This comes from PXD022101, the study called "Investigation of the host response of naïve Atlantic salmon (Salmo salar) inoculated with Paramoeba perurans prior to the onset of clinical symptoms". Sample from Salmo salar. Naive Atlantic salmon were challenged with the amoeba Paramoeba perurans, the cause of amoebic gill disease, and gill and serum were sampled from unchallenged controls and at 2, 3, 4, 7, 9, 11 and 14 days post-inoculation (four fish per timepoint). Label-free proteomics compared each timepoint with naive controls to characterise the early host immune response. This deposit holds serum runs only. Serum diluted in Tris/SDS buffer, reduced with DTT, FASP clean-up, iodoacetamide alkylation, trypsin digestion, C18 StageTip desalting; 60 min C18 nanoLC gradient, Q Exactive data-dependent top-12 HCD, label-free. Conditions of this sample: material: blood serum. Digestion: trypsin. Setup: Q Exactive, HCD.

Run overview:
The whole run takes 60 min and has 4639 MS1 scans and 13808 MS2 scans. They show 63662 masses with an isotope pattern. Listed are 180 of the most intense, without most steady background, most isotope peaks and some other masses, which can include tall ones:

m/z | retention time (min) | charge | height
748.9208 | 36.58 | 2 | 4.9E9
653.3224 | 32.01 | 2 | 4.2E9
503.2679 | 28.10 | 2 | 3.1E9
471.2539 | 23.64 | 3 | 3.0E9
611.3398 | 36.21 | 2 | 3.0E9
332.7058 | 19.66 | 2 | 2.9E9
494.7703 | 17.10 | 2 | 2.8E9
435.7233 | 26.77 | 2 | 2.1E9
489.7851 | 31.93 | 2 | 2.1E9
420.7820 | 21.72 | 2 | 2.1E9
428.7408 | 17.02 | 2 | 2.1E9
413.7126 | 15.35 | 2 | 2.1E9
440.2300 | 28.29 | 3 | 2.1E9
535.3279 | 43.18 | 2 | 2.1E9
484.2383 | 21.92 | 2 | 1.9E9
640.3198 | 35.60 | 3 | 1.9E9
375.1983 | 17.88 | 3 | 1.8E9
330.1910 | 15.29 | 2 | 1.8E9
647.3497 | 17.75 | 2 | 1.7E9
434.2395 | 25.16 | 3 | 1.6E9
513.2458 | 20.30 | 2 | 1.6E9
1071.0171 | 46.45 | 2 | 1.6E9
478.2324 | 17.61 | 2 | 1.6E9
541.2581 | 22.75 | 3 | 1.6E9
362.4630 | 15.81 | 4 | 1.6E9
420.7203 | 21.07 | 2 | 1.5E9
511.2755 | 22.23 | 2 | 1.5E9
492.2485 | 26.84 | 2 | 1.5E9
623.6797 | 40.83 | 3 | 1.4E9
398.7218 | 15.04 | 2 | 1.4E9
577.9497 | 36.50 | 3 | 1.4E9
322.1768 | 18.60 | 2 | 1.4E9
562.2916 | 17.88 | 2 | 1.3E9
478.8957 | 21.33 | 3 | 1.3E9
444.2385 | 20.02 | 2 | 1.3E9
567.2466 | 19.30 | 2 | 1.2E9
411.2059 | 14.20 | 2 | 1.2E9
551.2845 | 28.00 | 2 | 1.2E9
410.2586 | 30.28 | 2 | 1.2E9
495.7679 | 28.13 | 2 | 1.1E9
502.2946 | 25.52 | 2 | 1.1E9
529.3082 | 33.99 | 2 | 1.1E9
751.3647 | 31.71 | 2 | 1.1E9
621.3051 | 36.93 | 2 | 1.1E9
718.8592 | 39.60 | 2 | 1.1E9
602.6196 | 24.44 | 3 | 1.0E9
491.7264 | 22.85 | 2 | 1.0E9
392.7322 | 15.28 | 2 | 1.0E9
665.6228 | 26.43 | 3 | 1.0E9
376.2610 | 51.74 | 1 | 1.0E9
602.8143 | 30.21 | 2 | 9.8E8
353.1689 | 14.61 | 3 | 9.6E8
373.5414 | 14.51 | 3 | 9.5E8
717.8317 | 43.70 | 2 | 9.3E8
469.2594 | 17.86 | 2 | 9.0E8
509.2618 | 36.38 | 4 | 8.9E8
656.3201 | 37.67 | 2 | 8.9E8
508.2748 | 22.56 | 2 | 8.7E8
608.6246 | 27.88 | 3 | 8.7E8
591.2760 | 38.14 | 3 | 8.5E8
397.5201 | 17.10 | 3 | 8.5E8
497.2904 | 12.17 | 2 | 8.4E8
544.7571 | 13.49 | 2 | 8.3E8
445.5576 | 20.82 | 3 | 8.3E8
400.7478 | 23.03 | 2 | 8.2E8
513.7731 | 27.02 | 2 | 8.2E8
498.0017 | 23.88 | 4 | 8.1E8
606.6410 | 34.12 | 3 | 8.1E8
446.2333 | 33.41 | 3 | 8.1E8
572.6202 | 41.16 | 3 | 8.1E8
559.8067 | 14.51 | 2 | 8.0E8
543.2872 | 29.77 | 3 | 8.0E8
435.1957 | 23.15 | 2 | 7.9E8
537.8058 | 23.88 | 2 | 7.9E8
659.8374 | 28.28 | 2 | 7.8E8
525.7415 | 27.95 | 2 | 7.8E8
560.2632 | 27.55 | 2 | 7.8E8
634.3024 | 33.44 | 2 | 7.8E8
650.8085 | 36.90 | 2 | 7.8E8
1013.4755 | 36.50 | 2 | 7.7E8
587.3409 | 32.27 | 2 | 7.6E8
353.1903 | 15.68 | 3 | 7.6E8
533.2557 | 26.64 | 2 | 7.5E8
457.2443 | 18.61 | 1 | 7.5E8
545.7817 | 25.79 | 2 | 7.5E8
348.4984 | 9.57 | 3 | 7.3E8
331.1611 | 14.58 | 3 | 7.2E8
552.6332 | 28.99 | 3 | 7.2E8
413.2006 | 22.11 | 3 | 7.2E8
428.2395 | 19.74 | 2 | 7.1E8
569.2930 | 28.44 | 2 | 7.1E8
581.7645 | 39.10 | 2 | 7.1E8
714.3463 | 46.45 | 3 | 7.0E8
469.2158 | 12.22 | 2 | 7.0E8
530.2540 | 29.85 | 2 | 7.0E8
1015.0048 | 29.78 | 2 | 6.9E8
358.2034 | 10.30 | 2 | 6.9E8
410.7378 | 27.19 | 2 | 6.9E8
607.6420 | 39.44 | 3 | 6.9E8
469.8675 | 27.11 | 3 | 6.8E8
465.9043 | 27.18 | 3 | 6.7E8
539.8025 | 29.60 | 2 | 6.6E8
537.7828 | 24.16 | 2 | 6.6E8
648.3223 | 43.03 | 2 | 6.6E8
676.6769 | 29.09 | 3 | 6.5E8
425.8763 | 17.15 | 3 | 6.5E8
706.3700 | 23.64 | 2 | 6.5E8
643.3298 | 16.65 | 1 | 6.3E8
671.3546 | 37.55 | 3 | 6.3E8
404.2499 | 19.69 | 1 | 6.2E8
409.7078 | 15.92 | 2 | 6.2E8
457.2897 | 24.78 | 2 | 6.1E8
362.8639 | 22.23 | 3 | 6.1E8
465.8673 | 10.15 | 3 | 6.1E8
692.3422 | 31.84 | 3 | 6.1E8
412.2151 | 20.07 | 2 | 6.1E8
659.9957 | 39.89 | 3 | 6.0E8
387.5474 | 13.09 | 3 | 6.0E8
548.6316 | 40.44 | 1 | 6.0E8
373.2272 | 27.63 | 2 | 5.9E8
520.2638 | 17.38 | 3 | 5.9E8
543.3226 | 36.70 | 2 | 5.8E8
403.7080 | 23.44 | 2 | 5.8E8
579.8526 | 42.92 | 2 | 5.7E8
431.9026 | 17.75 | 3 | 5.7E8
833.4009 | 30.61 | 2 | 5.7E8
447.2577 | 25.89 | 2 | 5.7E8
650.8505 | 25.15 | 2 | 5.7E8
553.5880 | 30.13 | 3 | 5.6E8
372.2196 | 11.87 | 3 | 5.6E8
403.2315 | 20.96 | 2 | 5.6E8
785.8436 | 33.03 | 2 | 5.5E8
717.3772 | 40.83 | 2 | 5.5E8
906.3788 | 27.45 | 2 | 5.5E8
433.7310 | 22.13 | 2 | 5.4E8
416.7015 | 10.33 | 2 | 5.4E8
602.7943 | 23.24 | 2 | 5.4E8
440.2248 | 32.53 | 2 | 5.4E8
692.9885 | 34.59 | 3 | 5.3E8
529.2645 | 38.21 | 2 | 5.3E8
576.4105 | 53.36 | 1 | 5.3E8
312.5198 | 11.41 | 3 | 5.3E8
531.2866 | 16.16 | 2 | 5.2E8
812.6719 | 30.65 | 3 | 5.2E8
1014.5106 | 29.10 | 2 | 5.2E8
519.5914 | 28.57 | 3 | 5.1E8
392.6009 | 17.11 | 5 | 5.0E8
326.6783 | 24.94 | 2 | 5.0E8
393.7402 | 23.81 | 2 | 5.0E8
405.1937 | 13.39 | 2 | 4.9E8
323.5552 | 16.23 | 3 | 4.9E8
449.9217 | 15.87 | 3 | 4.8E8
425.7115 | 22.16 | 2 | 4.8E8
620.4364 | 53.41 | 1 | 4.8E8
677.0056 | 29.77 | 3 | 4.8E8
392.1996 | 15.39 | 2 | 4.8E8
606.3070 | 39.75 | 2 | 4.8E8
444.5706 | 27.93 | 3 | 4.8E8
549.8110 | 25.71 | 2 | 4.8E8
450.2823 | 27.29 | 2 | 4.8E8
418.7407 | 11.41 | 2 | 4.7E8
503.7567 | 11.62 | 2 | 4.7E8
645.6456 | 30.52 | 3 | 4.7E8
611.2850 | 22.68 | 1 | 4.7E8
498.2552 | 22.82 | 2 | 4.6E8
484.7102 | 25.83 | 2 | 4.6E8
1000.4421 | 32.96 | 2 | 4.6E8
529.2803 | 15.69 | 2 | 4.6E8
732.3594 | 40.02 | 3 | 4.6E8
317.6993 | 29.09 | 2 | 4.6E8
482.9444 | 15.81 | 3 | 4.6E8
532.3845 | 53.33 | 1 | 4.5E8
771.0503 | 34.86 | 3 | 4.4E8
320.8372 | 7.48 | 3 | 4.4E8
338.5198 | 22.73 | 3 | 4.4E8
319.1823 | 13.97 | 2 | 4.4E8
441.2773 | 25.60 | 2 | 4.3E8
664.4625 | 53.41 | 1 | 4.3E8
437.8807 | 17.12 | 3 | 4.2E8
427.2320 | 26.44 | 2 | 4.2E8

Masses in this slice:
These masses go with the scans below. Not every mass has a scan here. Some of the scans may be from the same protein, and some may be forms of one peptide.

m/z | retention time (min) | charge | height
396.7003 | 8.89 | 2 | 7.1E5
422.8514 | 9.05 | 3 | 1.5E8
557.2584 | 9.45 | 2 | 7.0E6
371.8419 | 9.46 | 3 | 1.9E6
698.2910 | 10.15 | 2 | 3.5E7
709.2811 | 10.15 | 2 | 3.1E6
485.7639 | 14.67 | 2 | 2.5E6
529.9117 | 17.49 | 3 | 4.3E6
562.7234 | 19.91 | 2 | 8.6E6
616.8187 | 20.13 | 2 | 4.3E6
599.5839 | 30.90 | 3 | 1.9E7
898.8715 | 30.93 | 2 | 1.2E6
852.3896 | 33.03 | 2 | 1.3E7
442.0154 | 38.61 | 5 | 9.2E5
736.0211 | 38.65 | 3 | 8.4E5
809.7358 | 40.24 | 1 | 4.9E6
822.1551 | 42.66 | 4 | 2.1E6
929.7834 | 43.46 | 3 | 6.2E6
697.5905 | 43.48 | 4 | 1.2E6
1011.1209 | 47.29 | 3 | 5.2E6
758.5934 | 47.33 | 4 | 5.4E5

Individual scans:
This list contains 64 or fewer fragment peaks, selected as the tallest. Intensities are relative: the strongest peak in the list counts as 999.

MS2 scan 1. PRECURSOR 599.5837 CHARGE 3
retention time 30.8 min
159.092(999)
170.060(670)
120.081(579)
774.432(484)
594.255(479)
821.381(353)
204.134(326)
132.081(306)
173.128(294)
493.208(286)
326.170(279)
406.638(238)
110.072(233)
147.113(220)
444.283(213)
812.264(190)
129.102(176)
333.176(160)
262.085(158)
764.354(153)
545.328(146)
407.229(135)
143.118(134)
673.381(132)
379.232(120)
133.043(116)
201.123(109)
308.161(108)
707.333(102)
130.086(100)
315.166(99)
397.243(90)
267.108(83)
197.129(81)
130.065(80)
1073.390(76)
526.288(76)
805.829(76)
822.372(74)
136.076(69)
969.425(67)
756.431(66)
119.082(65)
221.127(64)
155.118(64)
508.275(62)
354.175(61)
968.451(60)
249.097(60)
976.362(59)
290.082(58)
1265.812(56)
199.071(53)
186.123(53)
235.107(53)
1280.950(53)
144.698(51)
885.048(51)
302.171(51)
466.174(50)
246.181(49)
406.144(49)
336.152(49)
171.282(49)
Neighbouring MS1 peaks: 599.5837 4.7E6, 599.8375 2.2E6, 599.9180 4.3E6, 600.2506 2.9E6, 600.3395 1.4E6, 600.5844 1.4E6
Peak assignments: {"y1+ +K": 147.11, "y2+ +G": 204.13, "y3+ +E": 333.18, "y4+ +C[Carbamidomethyl]": 493.21, "y5+ +T": 594.26, "y6+ +L": 707.33, "y6++": 354.18, "y7+ +G": 764.35, "y8+ +G": 821.38, "y9+ +F": 968.45, "y14++": 805.83, "b7+": 976.36, "y1-H2O+": 129.10, "y1-NH3+": 130.09, "y2-H2O+": 186.12, "y3-H2O+": 315.17, "b6-H2O++": 406.14, "int. EH-H2O": 249.10, "int. TC[Carbamidomethyl]": 262.09, "int. EH": 267.11, "int. C[Carbamidomethyl]E": 290.08, "imm(H)": 110.07, "imm(F)": 120.08, "imm(C(cam))": 133.04, "imm(W)": 159.09}
Best candidate: WC[Carbamidomethyl]EHTDFGGLTC[Carbamidomethyl]EGK (confidence 99%)
Source protein: Properdin (LOC106566833, A0A1S3LII4)

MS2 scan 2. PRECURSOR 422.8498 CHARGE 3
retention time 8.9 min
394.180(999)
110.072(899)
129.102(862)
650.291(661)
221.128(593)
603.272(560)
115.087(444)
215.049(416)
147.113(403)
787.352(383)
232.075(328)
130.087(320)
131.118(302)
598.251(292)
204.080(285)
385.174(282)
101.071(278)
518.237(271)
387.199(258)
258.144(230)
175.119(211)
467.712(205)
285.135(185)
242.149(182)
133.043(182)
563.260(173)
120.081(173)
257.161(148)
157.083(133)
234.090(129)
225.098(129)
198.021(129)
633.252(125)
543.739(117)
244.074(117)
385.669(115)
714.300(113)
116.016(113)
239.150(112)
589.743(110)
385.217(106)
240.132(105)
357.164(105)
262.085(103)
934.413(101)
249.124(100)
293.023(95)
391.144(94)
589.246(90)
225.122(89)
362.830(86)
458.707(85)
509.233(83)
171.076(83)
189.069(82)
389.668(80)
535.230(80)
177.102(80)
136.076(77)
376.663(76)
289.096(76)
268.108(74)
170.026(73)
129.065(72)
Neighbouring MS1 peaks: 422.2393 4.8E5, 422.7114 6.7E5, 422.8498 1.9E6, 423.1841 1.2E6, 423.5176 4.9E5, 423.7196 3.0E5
Peak assignments: {"y1+ +K": 147.11, "y4+ +C[Carbamidomethyl]QQ": 563.26, "y5+ +S": 650.29, "y6+ +H": 787.35, "y6++": 394.18, "y7+ +F": 934.41, "y7++": 467.71, "y8++ +T": 518.24, "y9++ +C[Carbamidomethyl]": 598.25, "b2+ +AC[Carbamidomethyl]": 232.08, "y1-H2O+": 129.10, "y1-NH3+": 130.09, "y2-H2O+": 257.16, "y2-NH3+": 258.14, "y3-H2O+": 385.22, "y6-H2O++": 385.17, "y6-NH3++": 385.67, "y7-H2O++": 458.71, "y8-H2O++": 509.23, "y9-H2O++": 589.25, "y9-NH3++": 589.74, "a2+": 204.08, "int. TF-CO": 221.13, "int. HS": 225.10, "int. C[Carbamidomethyl]T-CO": 234.09, "int. C[Carbamidomethyl]T-H2O": 244.07, "int. TF": 249.12, "int. C[Carbamidomethyl]T": 262.09, "int. FH": 285.14, "int. C[Carbamidomethyl]Q": 289.10, "imm(Q)": 101.07, "imm(H)": 110.07, "imm(F)": 120.08, "imm(C(cam))": 133.04}
Best candidate: AC[Carbamidomethyl]TFHSC[Carbamidomethyl]QQK (confidence 99%)
Source protein: Serotransferrin-1 (tf1, P80426) (or a close relative)

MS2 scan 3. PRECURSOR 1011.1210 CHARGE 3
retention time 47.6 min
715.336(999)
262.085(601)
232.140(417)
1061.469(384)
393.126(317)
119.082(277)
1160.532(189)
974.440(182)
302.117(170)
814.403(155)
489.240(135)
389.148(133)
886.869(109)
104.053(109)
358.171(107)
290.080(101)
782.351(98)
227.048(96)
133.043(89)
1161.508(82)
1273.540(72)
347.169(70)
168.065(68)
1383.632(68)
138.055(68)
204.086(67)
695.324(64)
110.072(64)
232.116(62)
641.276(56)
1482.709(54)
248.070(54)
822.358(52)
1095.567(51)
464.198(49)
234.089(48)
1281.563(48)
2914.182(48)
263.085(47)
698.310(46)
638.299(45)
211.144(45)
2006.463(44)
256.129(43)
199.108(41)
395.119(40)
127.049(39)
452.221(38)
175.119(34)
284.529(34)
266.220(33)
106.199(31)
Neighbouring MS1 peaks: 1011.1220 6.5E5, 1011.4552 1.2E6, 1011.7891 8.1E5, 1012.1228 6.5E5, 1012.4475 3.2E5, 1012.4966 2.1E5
Peak assignments: {"y1+ +R": 175.12, "y2+ +G": 232.14, "y3+ +D": 347.17, "y5+ +AA": 489.24, "y7+ +PE": 715.34, "y7++": 358.17, "y8+ +V": 814.40, "y9+ +C[Carbamidomethyl]": 974.44, "y10+ +S": 1061.47, "y11+ +V": 1160.53, "b2+ +TC[Carbamidomethyl]": 262.09, "b3+ +M": 393.13, "b11+": 1273.54, "b14++ +PIC[Carbamidomethyl]": 822.36, "b15++ +E": 886.87, "y7-NH3+": 698.31, "a2+": 234.09, "int. LP": 211.14, "int. SC[Carbamidomethyl]": 248.07, "int. C[Carbamidomethyl]E": 290.08, "int. C[Carbamidomethyl]EV": 389.15, "imm(M)": 104.05, "imm(H)": 110.07, "imm(C(cam))": 133.04}
Best candidate: TC[Carbamidomethyl]MVSGWSNHLPIC[Carbamidomethyl]EVVSC[Carbamidomethyl]VPEAADGR (confidence 99%)
Source protein: Complement factor H (cfhl5, A0ABM3CBB4)

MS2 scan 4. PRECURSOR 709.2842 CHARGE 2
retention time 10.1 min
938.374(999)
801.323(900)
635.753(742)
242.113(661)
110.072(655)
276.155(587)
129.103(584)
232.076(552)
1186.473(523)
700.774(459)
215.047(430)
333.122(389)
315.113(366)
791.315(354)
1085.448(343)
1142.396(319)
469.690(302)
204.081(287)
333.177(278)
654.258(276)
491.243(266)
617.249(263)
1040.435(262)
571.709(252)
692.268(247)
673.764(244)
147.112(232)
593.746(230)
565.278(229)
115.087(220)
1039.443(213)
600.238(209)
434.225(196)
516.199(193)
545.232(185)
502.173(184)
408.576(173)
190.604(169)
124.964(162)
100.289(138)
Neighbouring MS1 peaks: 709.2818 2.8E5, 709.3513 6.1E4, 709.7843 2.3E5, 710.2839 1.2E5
Peak assignments: no ion series assigned
Best candidate: no peptide assigned

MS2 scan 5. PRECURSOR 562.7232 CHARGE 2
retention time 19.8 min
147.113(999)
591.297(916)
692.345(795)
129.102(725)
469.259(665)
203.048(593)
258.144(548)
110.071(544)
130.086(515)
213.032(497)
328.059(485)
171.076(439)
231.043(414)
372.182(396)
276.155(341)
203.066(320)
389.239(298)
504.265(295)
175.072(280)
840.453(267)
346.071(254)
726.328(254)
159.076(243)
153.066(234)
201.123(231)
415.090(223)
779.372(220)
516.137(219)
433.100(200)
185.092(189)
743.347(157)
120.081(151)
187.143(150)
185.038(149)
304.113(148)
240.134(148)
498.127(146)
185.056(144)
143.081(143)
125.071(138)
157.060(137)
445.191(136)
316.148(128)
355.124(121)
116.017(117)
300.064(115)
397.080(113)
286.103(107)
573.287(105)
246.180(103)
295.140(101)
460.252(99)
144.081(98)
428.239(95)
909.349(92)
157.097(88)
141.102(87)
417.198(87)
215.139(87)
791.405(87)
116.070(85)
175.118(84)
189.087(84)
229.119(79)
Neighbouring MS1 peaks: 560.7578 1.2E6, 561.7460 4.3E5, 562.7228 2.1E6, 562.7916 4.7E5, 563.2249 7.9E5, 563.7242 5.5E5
Peak assignments: {"y1+ +K": 147.11, "y2+ +E": 276.16, "y3+ +L": 389.24, "y4+ +D": 504.27, "y5+ +S": 591.30, "y6+ +T": 692.35, "y7+ +S": 779.37, "b2+ +C[Pyro-carbamidomethyl]S": 231.04, "b3+ +D": 346.07, "b4+ +S": 433.10, "y1-H2O+": 129.10, "y1-NH3+": 130.09, "y2-H2O+": 258.14, "y5-H2O+": 573.29, "b2-H2O+": 213.03, "b3-H2O+": 328.06, "b4-H2O+": 415.09, "b5-H2O+": 516.14, "a1+": 116.02, "a2+": 203.05, "int. ST-H2O": 171.08, "int. SD-CO": 175.07, "int. SD-H2O": 185.06, "int. ST": 189.09, "int. DL-CO": 201.12, "int. SD": 203.07, "int. DL": 229.12, "int. DST-H2O": 286.10, "int. DST": 304.11, "int. SDL": 316.15, "int. TSDL": 417.20, "int. SDLE": 445.19}
Best candidate: C[Pyro-carbamidomethyl]SDSTSDLEK (confidence 75%)
Source protein: Serotransferrin-1 (tf1, P80426) (or a close relative), if the peptide is right

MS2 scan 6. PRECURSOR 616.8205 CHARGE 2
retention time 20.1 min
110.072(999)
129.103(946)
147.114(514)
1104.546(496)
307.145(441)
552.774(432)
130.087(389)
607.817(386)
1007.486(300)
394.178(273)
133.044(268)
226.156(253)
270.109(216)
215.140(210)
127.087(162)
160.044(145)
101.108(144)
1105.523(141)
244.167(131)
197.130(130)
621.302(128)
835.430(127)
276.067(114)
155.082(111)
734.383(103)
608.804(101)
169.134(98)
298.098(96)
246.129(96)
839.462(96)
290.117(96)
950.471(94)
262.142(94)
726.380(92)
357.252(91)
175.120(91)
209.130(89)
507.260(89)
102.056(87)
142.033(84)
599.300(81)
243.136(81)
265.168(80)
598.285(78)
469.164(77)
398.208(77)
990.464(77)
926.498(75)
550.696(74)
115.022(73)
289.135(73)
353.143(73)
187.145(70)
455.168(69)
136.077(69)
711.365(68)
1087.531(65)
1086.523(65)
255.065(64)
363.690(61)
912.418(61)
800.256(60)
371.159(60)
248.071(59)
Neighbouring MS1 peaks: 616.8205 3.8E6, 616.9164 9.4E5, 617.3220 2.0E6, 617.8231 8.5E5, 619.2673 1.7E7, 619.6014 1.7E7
Peak assignments: {"y1+ +K": 147.11, "y2+ +C[Carbamidomethyl]": 307.15, "y4+ +SL": 507.26, "y8+": 1007.49, "y9+ +P": 1104.55, "y9++": 552.77, "b2+ +KP": 226.16, "b6+": 726.38, "b8+ +SL": 926.50, "b9+ +C[Carbamidomethyl]": 1086.52, "y1-H2O+": 129.10, "y1-NH3+": 130.09, "y2-NH3+": 290.12, "y8-NH3+": 990.46, "y9-NH3+": 1087.53, "b2-NH3+": 209.13, "b7-H2O++": 398.21, "a1+": 101.11, "prec-H2O++": 607.82, "imm(H)": 110.07, "imm(C(cam))": 133.04, "imm(Y)": 136.08}
Best candidate: KPHSYLSLC[Carbamidomethyl]K (confidence 85%)
Source protein: LOW QUALITY PROTEIN: cadherin EGF LAG seven-pass G-type receptor 1 (LOC106584596, A0A1S3PD56)

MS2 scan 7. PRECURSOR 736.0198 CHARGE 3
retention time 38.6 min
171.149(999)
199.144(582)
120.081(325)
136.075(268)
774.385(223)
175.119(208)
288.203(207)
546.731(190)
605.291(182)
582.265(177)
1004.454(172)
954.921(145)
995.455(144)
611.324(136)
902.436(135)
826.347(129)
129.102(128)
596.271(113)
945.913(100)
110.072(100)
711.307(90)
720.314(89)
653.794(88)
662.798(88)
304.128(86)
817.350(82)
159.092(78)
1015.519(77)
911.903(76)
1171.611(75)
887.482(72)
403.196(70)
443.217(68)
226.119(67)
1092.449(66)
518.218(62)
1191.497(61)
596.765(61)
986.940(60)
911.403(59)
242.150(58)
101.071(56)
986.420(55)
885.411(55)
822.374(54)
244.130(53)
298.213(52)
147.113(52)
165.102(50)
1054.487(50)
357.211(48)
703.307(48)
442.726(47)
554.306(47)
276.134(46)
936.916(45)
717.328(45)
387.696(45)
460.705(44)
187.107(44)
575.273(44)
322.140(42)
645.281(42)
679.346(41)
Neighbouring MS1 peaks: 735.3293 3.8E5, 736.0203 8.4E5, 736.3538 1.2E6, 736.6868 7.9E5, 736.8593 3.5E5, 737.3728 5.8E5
Peak assignments: {"y1+ +R": 175.12, "y2+ +L": 288.20, "y4+ +HE": 554.31, "y5+ +G": 611.32, "y6+ +Y": 774.39, "y6++": 387.70, "y7+ +Q": 902.44, "y8+ +I": 1015.52, "y10+ +GV": 1171.61, "y11++ +D[Cation:Ca]": 662.80, "y12++ +D": 720.31, "y14++ +PD": 826.35, "y16++ +GL": 911.40, "y17++ +S": 954.92, "y18++ +V": 1004.45, "b2+ +VV": 199.14, "b3+ +V": 298.21, "b11+": 1092.45, "y7-NH3+": 885.41, "y7-H2O++": 442.73, "y7-NH3++": 443.22, "y11-H2O++": 653.79, "y12-H2O++": 711.31, "y14-H2O++": 817.35, "y17-H2O++": 945.91, "y18-H2O++": 995.46, "a2+": 171.15, "int. VS": 187.11, "int. VSG-H2O": 226.12, "int. IQ": 242.15, "int. VSG": 244.13, "int. VSGL": 357.21, "imm(Q)": 101.07, "imm(H)": 110.07, "imm(Y)": 136.08, "y16++ isotope": 911.90}
Best candidate: VVVSGLPDDDGVIQYGHELR + a calcium ion in place of two protons (+37.947 Da) (site open) (confidence 90%)
Source protein: Complement factor H (cfhl5, A0ABM3CBB4)

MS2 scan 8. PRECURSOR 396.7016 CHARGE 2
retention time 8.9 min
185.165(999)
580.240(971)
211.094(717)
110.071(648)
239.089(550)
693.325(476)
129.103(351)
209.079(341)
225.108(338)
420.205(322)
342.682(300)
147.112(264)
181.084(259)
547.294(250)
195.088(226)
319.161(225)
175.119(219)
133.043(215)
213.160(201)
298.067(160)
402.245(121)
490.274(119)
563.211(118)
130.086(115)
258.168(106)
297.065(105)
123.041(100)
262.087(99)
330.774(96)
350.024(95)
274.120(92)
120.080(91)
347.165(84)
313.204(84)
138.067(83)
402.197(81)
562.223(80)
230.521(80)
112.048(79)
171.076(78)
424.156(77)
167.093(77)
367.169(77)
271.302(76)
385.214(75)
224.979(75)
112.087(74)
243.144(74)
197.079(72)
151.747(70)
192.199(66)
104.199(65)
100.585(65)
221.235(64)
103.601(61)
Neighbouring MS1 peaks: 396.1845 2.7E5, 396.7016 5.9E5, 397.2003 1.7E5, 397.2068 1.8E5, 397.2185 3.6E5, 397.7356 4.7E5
Peak assignments: {"y1+ +K": 147.11, "y3+ +GD": 319.16, "y4+ +T": 420.21, "y5+ +C[Carbamidomethyl]": 580.24, "y6+ +L": 693.33, "y6++": 347.17, "b2+ +VL": 213.16, "y1-H2O+": 129.10, "y1-NH3+": 130.09, "y4-H2O+": 402.20, "y5-H2O+": 562.22, "y5-NH3+": 563.21, "a2+": 185.17, "imm(C(cam))": 133.04}
Best candidate: VLC[Carbamidomethyl]TGDK (confidence 90%)
Source protein: Peptidyl-prolyl cis-trans isomerase (ppia1, B5DG94)

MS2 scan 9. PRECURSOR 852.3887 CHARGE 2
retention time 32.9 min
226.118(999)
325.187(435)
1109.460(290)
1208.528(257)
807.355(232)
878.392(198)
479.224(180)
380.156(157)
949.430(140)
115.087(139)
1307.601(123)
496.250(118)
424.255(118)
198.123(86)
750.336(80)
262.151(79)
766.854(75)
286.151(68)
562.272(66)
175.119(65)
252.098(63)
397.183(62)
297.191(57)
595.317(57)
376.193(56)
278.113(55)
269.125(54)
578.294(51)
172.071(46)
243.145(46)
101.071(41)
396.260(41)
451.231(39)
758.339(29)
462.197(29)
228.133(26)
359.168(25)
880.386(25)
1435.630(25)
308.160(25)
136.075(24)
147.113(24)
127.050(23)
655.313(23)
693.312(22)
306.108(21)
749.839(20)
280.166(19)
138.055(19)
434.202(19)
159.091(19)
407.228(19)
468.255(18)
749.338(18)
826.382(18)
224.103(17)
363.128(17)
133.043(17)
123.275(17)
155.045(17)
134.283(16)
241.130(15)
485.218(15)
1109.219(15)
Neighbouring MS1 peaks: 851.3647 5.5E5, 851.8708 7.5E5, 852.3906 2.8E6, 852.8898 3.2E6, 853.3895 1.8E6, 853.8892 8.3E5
Peak assignments: {"y1+ +R": 175.12, "y2+ +S": 262.15, "y3+ +N": 376.19, "y4+ +W": 562.27, "y5+ +M": 693.31, "y6+ +G": 750.34, "y7+ +G": 807.36, "y8+ +A": 878.39, "y9+ +A": 949.43, "y10+ +C[Carbamidomethyl]": 1109.46, "y11+ +V": 1208.53, "y12+ +V": 1307.60, "y14++ +PQ": 766.85, "b2+ +GN": 172.07, "b3+ +P": 269.13, "b4+ +Q": 397.18, "b5+ +V": 496.25, "b6+ +V": 595.32, "b8+ +C[Carbamidomethyl]A": 826.38, "y3-NH3+": 359.17, "y14-NH3++": 758.34, "b2-NH3+": 155.05, "b3-NH3+": 252.10, "b4-NH3+": 380.16, "b5-NH3+": 479.22, "b6-NH3+": 578.29, "a3+": 241.13, "a5+": 468.26, "int. PQ-CO": 198.12, "int. PQ": 226.12, "int. QV": 228.13, "int. PQV": 325.19, "int. PQVV": 424.26, "imm(Q)": 101.07, "imm(C(cam))": 133.04, "imm(W)": 159.09}
Best candidate: GNPQVVC[Carbamidomethyl]AAGGMWNSR (confidence 99%)
Source protein: Complement factor H (cfhl5, A0ABM3CBB4)

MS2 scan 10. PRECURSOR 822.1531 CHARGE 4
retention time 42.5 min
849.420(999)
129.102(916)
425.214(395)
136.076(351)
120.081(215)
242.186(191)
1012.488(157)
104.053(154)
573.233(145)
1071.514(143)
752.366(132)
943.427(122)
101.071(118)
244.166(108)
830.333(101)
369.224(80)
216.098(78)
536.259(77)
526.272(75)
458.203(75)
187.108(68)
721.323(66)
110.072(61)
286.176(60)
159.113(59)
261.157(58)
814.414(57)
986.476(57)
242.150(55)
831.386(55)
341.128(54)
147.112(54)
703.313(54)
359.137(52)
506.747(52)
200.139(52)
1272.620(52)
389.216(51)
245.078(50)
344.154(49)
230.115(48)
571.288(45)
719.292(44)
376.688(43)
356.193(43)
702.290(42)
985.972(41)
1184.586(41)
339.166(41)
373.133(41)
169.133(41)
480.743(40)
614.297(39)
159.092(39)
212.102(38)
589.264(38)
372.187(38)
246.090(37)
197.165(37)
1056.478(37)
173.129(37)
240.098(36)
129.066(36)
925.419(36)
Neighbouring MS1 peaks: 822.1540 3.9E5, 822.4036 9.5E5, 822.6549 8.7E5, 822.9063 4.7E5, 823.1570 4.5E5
Peak assignments: {"y1+ +K": 147.11, "y2+ +N": 261.16, "y3+ +Q": 389.22, "y4+ +H": 526.27, "y6+ +PE": 752.37, "y6++": 376.69, "y7+ +P": 849.42, "y7++": 425.21, "y8+ +Y": 1012.49, "y8++": 506.75, "y10+ +FL": 1272.62, "b2+ +LK": 242.19, "b7+": 814.41, "b9+ +EQ": 1071.51, "b9++": 536.26, "b10+ +L": 1184.59, "y1-H2O+": 129.10, "y3-NH3+": 372.19, "int. TQ-H2O": 212.10, "int. NT": 216.10, "int. TQ": 230.12, "int. QL": 242.15, "int. DE": 245.08, "int. MN": 246.09, "int. PC[Carbamidomethyl]T-H2O": 341.13, "int. NTQ": 344.15, "int. QNI": 356.19, "int. PC[Carbamidomethyl]T": 359.14, "int. DEQ": 373.13, "int. PC[Carbamidomethyl]TV": 458.20, "int. PC[Carbamidomethyl]TVD": 573.23, "int. PPEHQN": 703.31, "imm(Q)": 101.07, "imm(M)": 104.05, "imm(H)": 110.07, "imm(F)": 120.08, "imm(Y)": 136.08}
Best candidate: LKPC[Carbamidomethyl]TVDEQLMNTQNIQFLYPPEHQNK (confidence 99%)
Source protein: Complement factor H (cfhl5, A0ABM3CBB4)

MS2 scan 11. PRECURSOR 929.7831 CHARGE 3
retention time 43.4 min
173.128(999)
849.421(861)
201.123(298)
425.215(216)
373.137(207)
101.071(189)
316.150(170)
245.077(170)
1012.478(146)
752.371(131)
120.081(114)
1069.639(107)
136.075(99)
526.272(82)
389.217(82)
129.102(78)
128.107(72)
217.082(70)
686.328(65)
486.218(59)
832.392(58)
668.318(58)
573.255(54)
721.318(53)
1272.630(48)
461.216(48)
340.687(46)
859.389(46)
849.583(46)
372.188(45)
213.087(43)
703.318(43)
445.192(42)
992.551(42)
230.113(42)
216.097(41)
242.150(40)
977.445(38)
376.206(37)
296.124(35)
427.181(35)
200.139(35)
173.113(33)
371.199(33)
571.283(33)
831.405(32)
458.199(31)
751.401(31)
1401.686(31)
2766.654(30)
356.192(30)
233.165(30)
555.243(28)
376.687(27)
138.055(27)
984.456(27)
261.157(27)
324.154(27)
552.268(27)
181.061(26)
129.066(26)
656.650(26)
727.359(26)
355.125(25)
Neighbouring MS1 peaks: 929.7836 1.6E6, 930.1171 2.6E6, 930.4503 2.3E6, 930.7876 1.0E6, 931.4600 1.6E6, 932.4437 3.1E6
Relative to scan 10, the neutral mass is about 498.26 Da lighter. Shared peaks include scan 10's y3+, y4+, y6+, y6++, y7+, y7++, y8+ and y10+. Shifted by that mass: that scan's b7+ to 316.15 (b3+ here), b9+ to 573.26 (b5+ here), b10+ to 686.33 (b6+ here).
Peak assignments: {"y2+ +NK": 261.16, "y3+ +Q": 389.22, "y4+ +H": 526.27, "y6+ +PE": 752.37, "y6++": 376.69, "y7+ +P": 849.42, "y7++": 425.22, "y8+ +Y": 1012.48, "y10+ +FL": 1272.63, "b2+ +TV": 201.12, "b3+ +D": 316.15, "b4+ +E": 445.19, "b5+ +Q": 573.26, "b6+ +L": 686.33, "y1-H2O+": 129.10, "y3-NH3+": 372.19, "y7-H2O+": 831.41, "y7-NH3+": 832.39, "b4-H2O+": 427.18, "b5-H2O+": 555.24, "b6-H2O+": 668.32, "a2+": 173.13, "int. NT": 216.10, "int. DE-CO": 217.08, "int. TQ": 230.11, "int. QL": 242.15, "int. DE": 245.08, "int. PPE": 324.15, "int. DEQ-H2O": 355.13, "int. QNI": 356.19, "int. DEQ": 373.14, "int. NTQN": 458.20, "int. PPEH": 461.22, "int. DEQL": 486.22, "int. PPEHQN": 703.32, "imm(Q)": 101.07, "imm(F)": 120.08, "imm(Y)": 136.08}
Best candidate: TVDEQLMNTQNIQFLYPPEHQNK (confidence 99%)
Source protein: Complement factor H (cfhl5, A0ABM3CBB4)

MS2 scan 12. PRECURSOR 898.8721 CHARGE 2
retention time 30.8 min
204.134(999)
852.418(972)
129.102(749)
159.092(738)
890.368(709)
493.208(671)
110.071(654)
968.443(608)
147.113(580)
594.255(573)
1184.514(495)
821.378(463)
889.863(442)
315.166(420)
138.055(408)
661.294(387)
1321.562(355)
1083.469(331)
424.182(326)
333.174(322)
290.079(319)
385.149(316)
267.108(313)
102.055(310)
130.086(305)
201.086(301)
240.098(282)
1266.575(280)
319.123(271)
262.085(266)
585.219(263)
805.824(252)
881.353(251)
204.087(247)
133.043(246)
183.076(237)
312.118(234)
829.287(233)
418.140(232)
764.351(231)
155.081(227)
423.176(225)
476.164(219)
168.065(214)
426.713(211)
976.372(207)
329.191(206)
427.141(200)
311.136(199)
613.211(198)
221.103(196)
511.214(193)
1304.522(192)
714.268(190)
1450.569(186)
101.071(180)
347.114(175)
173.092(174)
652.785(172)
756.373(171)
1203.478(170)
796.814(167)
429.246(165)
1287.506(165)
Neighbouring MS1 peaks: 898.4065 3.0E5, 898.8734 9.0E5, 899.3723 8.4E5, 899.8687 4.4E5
The same neutral mass as scan 1, in a different charge state and at about the same time. The peaks in common include scan 1's y2+, y3+, y4+, y5+, y7+, y8+, y9+ and y14++.
Peak assignments: {"y1+ +K": 147.11, "y2+ +G": 204.13, "y3+ +E": 333.17, "y4+ +C[Carbamidomethyl]": 493.21, "y5+ +T": 594.26, "y7+ +GL": 764.35, "y8+ +G": 821.38, "y9+ +F": 968.44, "y10+ +D": 1083.47, "y11+ +T": 1184.51, "y12+ +H": 1321.56, "y12++": 661.29, "y14++ +C[Carbamidomethyl]E": 805.82, "b2+ +WC[Carbamidomethyl]": 347.11, "b3+ +E": 476.16, "b4+ +H": 613.21, "b5+ +T": 714.27, "b6+ +D": 829.29, "b7+ +F": 976.37, "b10+ +GGL": 1203.48, "b11+ +T": 1304.52, "y1-H2O+": 129.10, "y1-NH3+": 130.09, "y3-H2O+": 315.17, "y12-NH3++": 652.79, "y14-H2O++": 796.81, "a2+": 319.12, "a4+": 585.22, "prec-H2O++": 889.86, "prec-NH3++": 890.37, "int. TC[Carbamidomethyl]": 262.09, "int. EH": 267.11, "int. C[Carbamidomethyl]E": 290.08, "imm(E)": 102.06, "imm(H)": 110.07, "imm(C(cam))": 133.04, "imm(W)": 159.09}
Best candidate: WC[Carbamidomethyl]EHTDFGGLTC[Carbamidomethyl]EGK (confidence 99%)
Source protein: Properdin (LOC106566833, A0A1S3LII4)

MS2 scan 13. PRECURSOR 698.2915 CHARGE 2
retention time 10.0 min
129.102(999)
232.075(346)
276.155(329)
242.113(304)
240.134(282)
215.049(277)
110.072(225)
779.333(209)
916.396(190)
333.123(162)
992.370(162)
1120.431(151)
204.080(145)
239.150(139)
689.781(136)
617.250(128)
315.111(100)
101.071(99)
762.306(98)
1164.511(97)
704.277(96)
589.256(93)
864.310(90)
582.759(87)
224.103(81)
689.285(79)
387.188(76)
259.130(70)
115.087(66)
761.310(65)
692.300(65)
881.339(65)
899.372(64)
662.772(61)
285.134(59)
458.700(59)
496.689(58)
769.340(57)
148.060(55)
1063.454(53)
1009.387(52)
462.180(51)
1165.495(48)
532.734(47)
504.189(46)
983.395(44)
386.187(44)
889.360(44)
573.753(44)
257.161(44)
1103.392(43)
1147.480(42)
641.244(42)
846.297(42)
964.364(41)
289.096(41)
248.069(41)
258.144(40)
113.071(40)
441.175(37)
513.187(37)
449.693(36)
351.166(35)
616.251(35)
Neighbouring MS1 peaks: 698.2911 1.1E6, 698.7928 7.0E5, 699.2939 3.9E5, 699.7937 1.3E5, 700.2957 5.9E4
Against scan 2, this peptide measures about 129.04 Da heavier. Recurring here: scan 2's b2+. Shifted by that mass, divided by the ion's charge: that scan's y1+ to 276.16 (y2+ here), y4+ to 692.30 (y5+ here), y5+ to 779.33 (y6+ here), y6+ to 916.40 (y7+ here), y6++ to 458.70 (y7++ here).
Peak assignments: {"y1+ +E": 148.06, "y2+ +K": 276.16, "y5+ +C[Carbamidomethyl]QQ": 692.30, "y6+ +S": 779.33, "y7+ +H": 916.40, "y7++": 458.70, "y8+ +F": 1063.45, "y9+ +T": 1164.51, "y9++": 582.76, "y10++ +C[Carbamidomethyl]": 662.77, "b2+ +AC[Carbamidomethyl]": 232.08, "b3+ +T": 333.12, "b5+ +FH": 617.25, "b6+ +S": 704.28, "b7+ +C[Carbamidomethyl]": 864.31, "b8+ +Q": 992.37, "b8++": 496.69, "b9+ +Q": 1120.43, "y2-H2O+": 258.14, "y2-NH3+": 259.13, "y3-NH3+": 387.19, "y6-NH3+": 762.31, "y7-NH3+": 899.37, "y7-H2O++": 449.69, "y9-NH3+": 1147.48, "y9-H2O++": 573.75, "b3-H2O+": 315.11, "b4-H2O+": 462.18, "b7-H2O+": 846.30, "b10-NH3++": 616.25, "a2+": 204.08, "a5+": 589.26, "prec-H2O++": 689.29, "prec-NH3++": 689.78, "int. SC[Carbamidomethyl]": 248.07, "int. QK": 257.16, "int. FH": 285.13, "int. C[Carbamidomethyl]Q": 289.10, "int. SC[Carbamidomethyl]QQ": 504.19, "int. HSC[Carbamidomethyl]Q": 513.19, "imm(Q)": 101.07, "imm(H)": 110.07}
Best candidate: AC[Carbamidomethyl]TFHSC[Carbamidomethyl]QQKE (confidence 99%)
Source protein: Serotransferrin-1 (tf1, P80426) (or a close relative)

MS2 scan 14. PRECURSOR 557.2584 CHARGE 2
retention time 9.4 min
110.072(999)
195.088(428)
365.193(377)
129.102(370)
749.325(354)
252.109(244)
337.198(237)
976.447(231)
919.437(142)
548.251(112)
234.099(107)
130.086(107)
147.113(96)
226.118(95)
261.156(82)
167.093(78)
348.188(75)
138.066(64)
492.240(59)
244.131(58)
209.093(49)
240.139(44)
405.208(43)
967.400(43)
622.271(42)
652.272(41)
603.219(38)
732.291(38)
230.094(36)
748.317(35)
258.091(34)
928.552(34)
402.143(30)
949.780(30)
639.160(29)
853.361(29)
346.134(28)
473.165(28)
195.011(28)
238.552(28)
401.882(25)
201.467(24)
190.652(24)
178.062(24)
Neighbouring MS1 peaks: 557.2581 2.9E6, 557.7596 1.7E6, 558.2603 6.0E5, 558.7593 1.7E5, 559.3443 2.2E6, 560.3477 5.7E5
Peak assignments: {"y1+ +K": 147.11, "y2+ +N": 261.16, "y3+ +S": 348.19, "y4+ +G": 405.21, "y5+ +S": 492.24, "y6+ +C[Carbamidomethyl]": 652.27, "y7+ +P": 749.33, "y9+ +GL": 919.44, "y10+ +G": 976.45, "b2+ +HG": 195.09, "b3+ +G": 252.11, "b4+ +L": 365.19, "b6+ +PC[Carbamidomethyl]": 622.27, "b9+ +SGS": 853.36, "b10+ +N": 967.40, "y1-H2O+": 129.10, "y1-NH3+": 130.09, "y2-NH3+": 244.13, "y7-NH3+": 732.29, "b3-H2O+": 234.10, "b8-H2O+": 748.32, "a2+": 167.09, "a4+": 337.20, "prec-H2O++": 548.25, "int. PC[Carbamidomethyl]-CO": 230.09, "int. PC[Carbamidomethyl]": 258.09, "int. SGSN": 346.13, "int. PC[Carbamidomethyl]SG": 402.14, "int. PC[Carbamidomethyl]SGSN": 603.22, "imm(H)": 110.07}
Best candidate: HGGLPC[Carbamidomethyl]SGSNK (confidence 99%)
Source protein: Properdin (LOC106566833, A0A1S3LII4)

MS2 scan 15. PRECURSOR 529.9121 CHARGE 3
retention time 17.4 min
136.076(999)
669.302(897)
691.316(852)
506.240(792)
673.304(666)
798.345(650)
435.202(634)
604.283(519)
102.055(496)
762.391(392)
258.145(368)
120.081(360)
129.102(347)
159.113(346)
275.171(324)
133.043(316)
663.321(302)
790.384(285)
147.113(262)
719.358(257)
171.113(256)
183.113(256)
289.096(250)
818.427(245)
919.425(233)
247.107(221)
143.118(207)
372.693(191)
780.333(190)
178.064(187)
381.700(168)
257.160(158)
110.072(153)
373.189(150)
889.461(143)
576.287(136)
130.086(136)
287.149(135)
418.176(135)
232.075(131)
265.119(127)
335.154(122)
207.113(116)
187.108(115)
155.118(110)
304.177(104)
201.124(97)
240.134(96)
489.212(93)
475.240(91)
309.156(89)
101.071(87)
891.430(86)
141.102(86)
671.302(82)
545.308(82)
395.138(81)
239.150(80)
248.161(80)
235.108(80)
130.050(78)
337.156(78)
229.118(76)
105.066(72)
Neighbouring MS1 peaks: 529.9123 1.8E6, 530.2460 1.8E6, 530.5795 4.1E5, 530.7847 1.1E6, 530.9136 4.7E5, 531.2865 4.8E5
Peak assignments: {"y1+ +K": 147.11, "y2+ +Q": 275.17, "y3+ +C[Carbamidomethyl]": 435.20, "y4+ +A": 506.24, "y5+ +Y": 669.30, "y5++": 335.15, "y6+ +E": 798.35, "b2+ +FR": 304.18, "b4+ +NG": 475.24, "b5+ +E": 604.28, "b6+ +S": 691.32, "b7+ +V": 790.38, "b8+ +E": 919.43, "y1-H2O+": 129.10, "y1-NH3+": 130.09, "y2-H2O+": 257.16, "y2-NH3+": 258.15, "y3-NH3+": 418.18, "y4-NH3+": 489.21, "y6-H2O+": 780.33, "b2-NH3+": 287.15, "b4-H2O++": 229.12, "b6-H2O+": 673.30, "b6-H2O++": 337.16, "a5+": 576.29, "a6+": 663.32, "a7+": 762.39, "a8+": 891.43, "int. SV-CO": 159.11, "int. SV": 187.11, "int. YA-CO": 207.11, "int. AC[Carbamidomethyl]": 232.08, "int. YA": 235.11, "int. C[Carbamidomethyl]Q": 289.10, "int. YAC[Carbamidomethyl]": 395.14, "imm(Q)": 101.07, "imm(E)": 102.06, "imm(F)": 120.08, "imm(C(cam))": 133.04, "imm(Y)": 136.08}
Best candidate: FRNGESVEYAC[Carbamidomethyl]QK (confidence 99%)
Source protein: Complement factor H (cfhl5, A0ABM3CBB4)

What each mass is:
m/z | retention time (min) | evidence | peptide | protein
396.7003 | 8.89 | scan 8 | VLC[Carbamidomethyl]TGDK | ppia1
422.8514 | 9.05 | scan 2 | AC[Carbamidomethyl]TFHSC[Carbamidomethyl]QQK | tf1 (or a close relative)
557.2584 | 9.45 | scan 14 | HGGLPC[Carbamidomethyl]SGSNK | Properdin (A0A1S3LII4)
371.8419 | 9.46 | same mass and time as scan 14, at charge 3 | HGGLPC[Carbamidomethyl]SGSNK | Properdin (A0A1S3LII4)
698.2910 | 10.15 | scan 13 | AC[Carbamidomethyl]TFHSC[Carbamidomethyl]QQKE | tf1 (or a close relative)
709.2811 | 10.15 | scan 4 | no label | -
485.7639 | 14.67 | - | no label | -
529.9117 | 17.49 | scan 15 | FRNGESVEYAC[Carbamidomethyl]QK | cfhl5
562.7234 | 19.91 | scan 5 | C[Pyro-carbamidomethyl]SDSTSDLEK (uncertain) | tf1 (or a close relative), if the peptide is right
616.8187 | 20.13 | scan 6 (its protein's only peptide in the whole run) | KPHSYLSLC[Carbamidomethyl]K | LOW QUALITY PROTEIN: cadherin EGF LAG seven-pass G-type receptor 1 (A0A1S3PD56) (rests on one peptide)
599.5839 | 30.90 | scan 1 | WC[Carbamidomethyl]EHTDFGGLTC[Carbamidomethyl]EGK | Properdin (A0A1S3LII4)
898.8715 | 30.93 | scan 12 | WC[Carbamidomethyl]EHTDFGGLTC[Carbamidomethyl]EGK | Properdin (A0A1S3LII4)
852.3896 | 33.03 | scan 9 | GNPQVVC[Carbamidomethyl]AAGGMWNSR | cfhl5
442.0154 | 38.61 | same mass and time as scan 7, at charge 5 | VVVSGLPDDDGVIQYGHELR and a calcium ion in place of two protons (+37.947 Da), position not fixed by the fragments | cfhl5
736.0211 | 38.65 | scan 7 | VVVSGLPDDDGVIQYGHELR + a calcium ion in place of two protons (+37.947 Da) (site open) | cfhl5
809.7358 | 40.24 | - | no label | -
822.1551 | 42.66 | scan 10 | LKPC[Carbamidomethyl]TVDEQLMNTQNIQFLYPPEHQNK | cfhl5
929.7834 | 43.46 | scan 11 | TVDEQLMNTQNIQFLYPPEHQNK | cfhl5
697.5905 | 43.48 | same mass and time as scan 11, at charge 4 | TVDEQLMNTQNIQFLYPPEHQNK | cfhl5
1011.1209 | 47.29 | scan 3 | TC[Carbamidomethyl]MVSGWSNHLPIC[Carbamidomethyl]EVVSC[Carbamidomethyl]VPEAADGR | cfhl5
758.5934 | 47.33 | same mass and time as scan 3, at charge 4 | TC[Carbamidomethyl]MVSGWSNHLPIC[Carbamidomethyl]EVVSC[Carbamidomethyl]VPEAADGR | cfhl5

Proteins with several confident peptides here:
- Scans 1, 12 and 14: 2 peptides of Properdin (LOC106566833, A0A1S3LII4). These scans cover residues 283-293 and 340-354 of its 447 residues.
- Scans 2 and 13: 2 peptides of Serotransferrin-1 (tf1, P80426). These scans cover residues 680-690 of its 690 residues. Each could also come from a close relative. Scan 5 may belong here too.
- Scans 3, 7, 9, 10, 11 and 15: 6 peptides of Complement factor H (cfhl5, A0ABM3CBB4). These scans cover residues 146-192, 204-219, 311-323 and 348-374 of its 415 residues.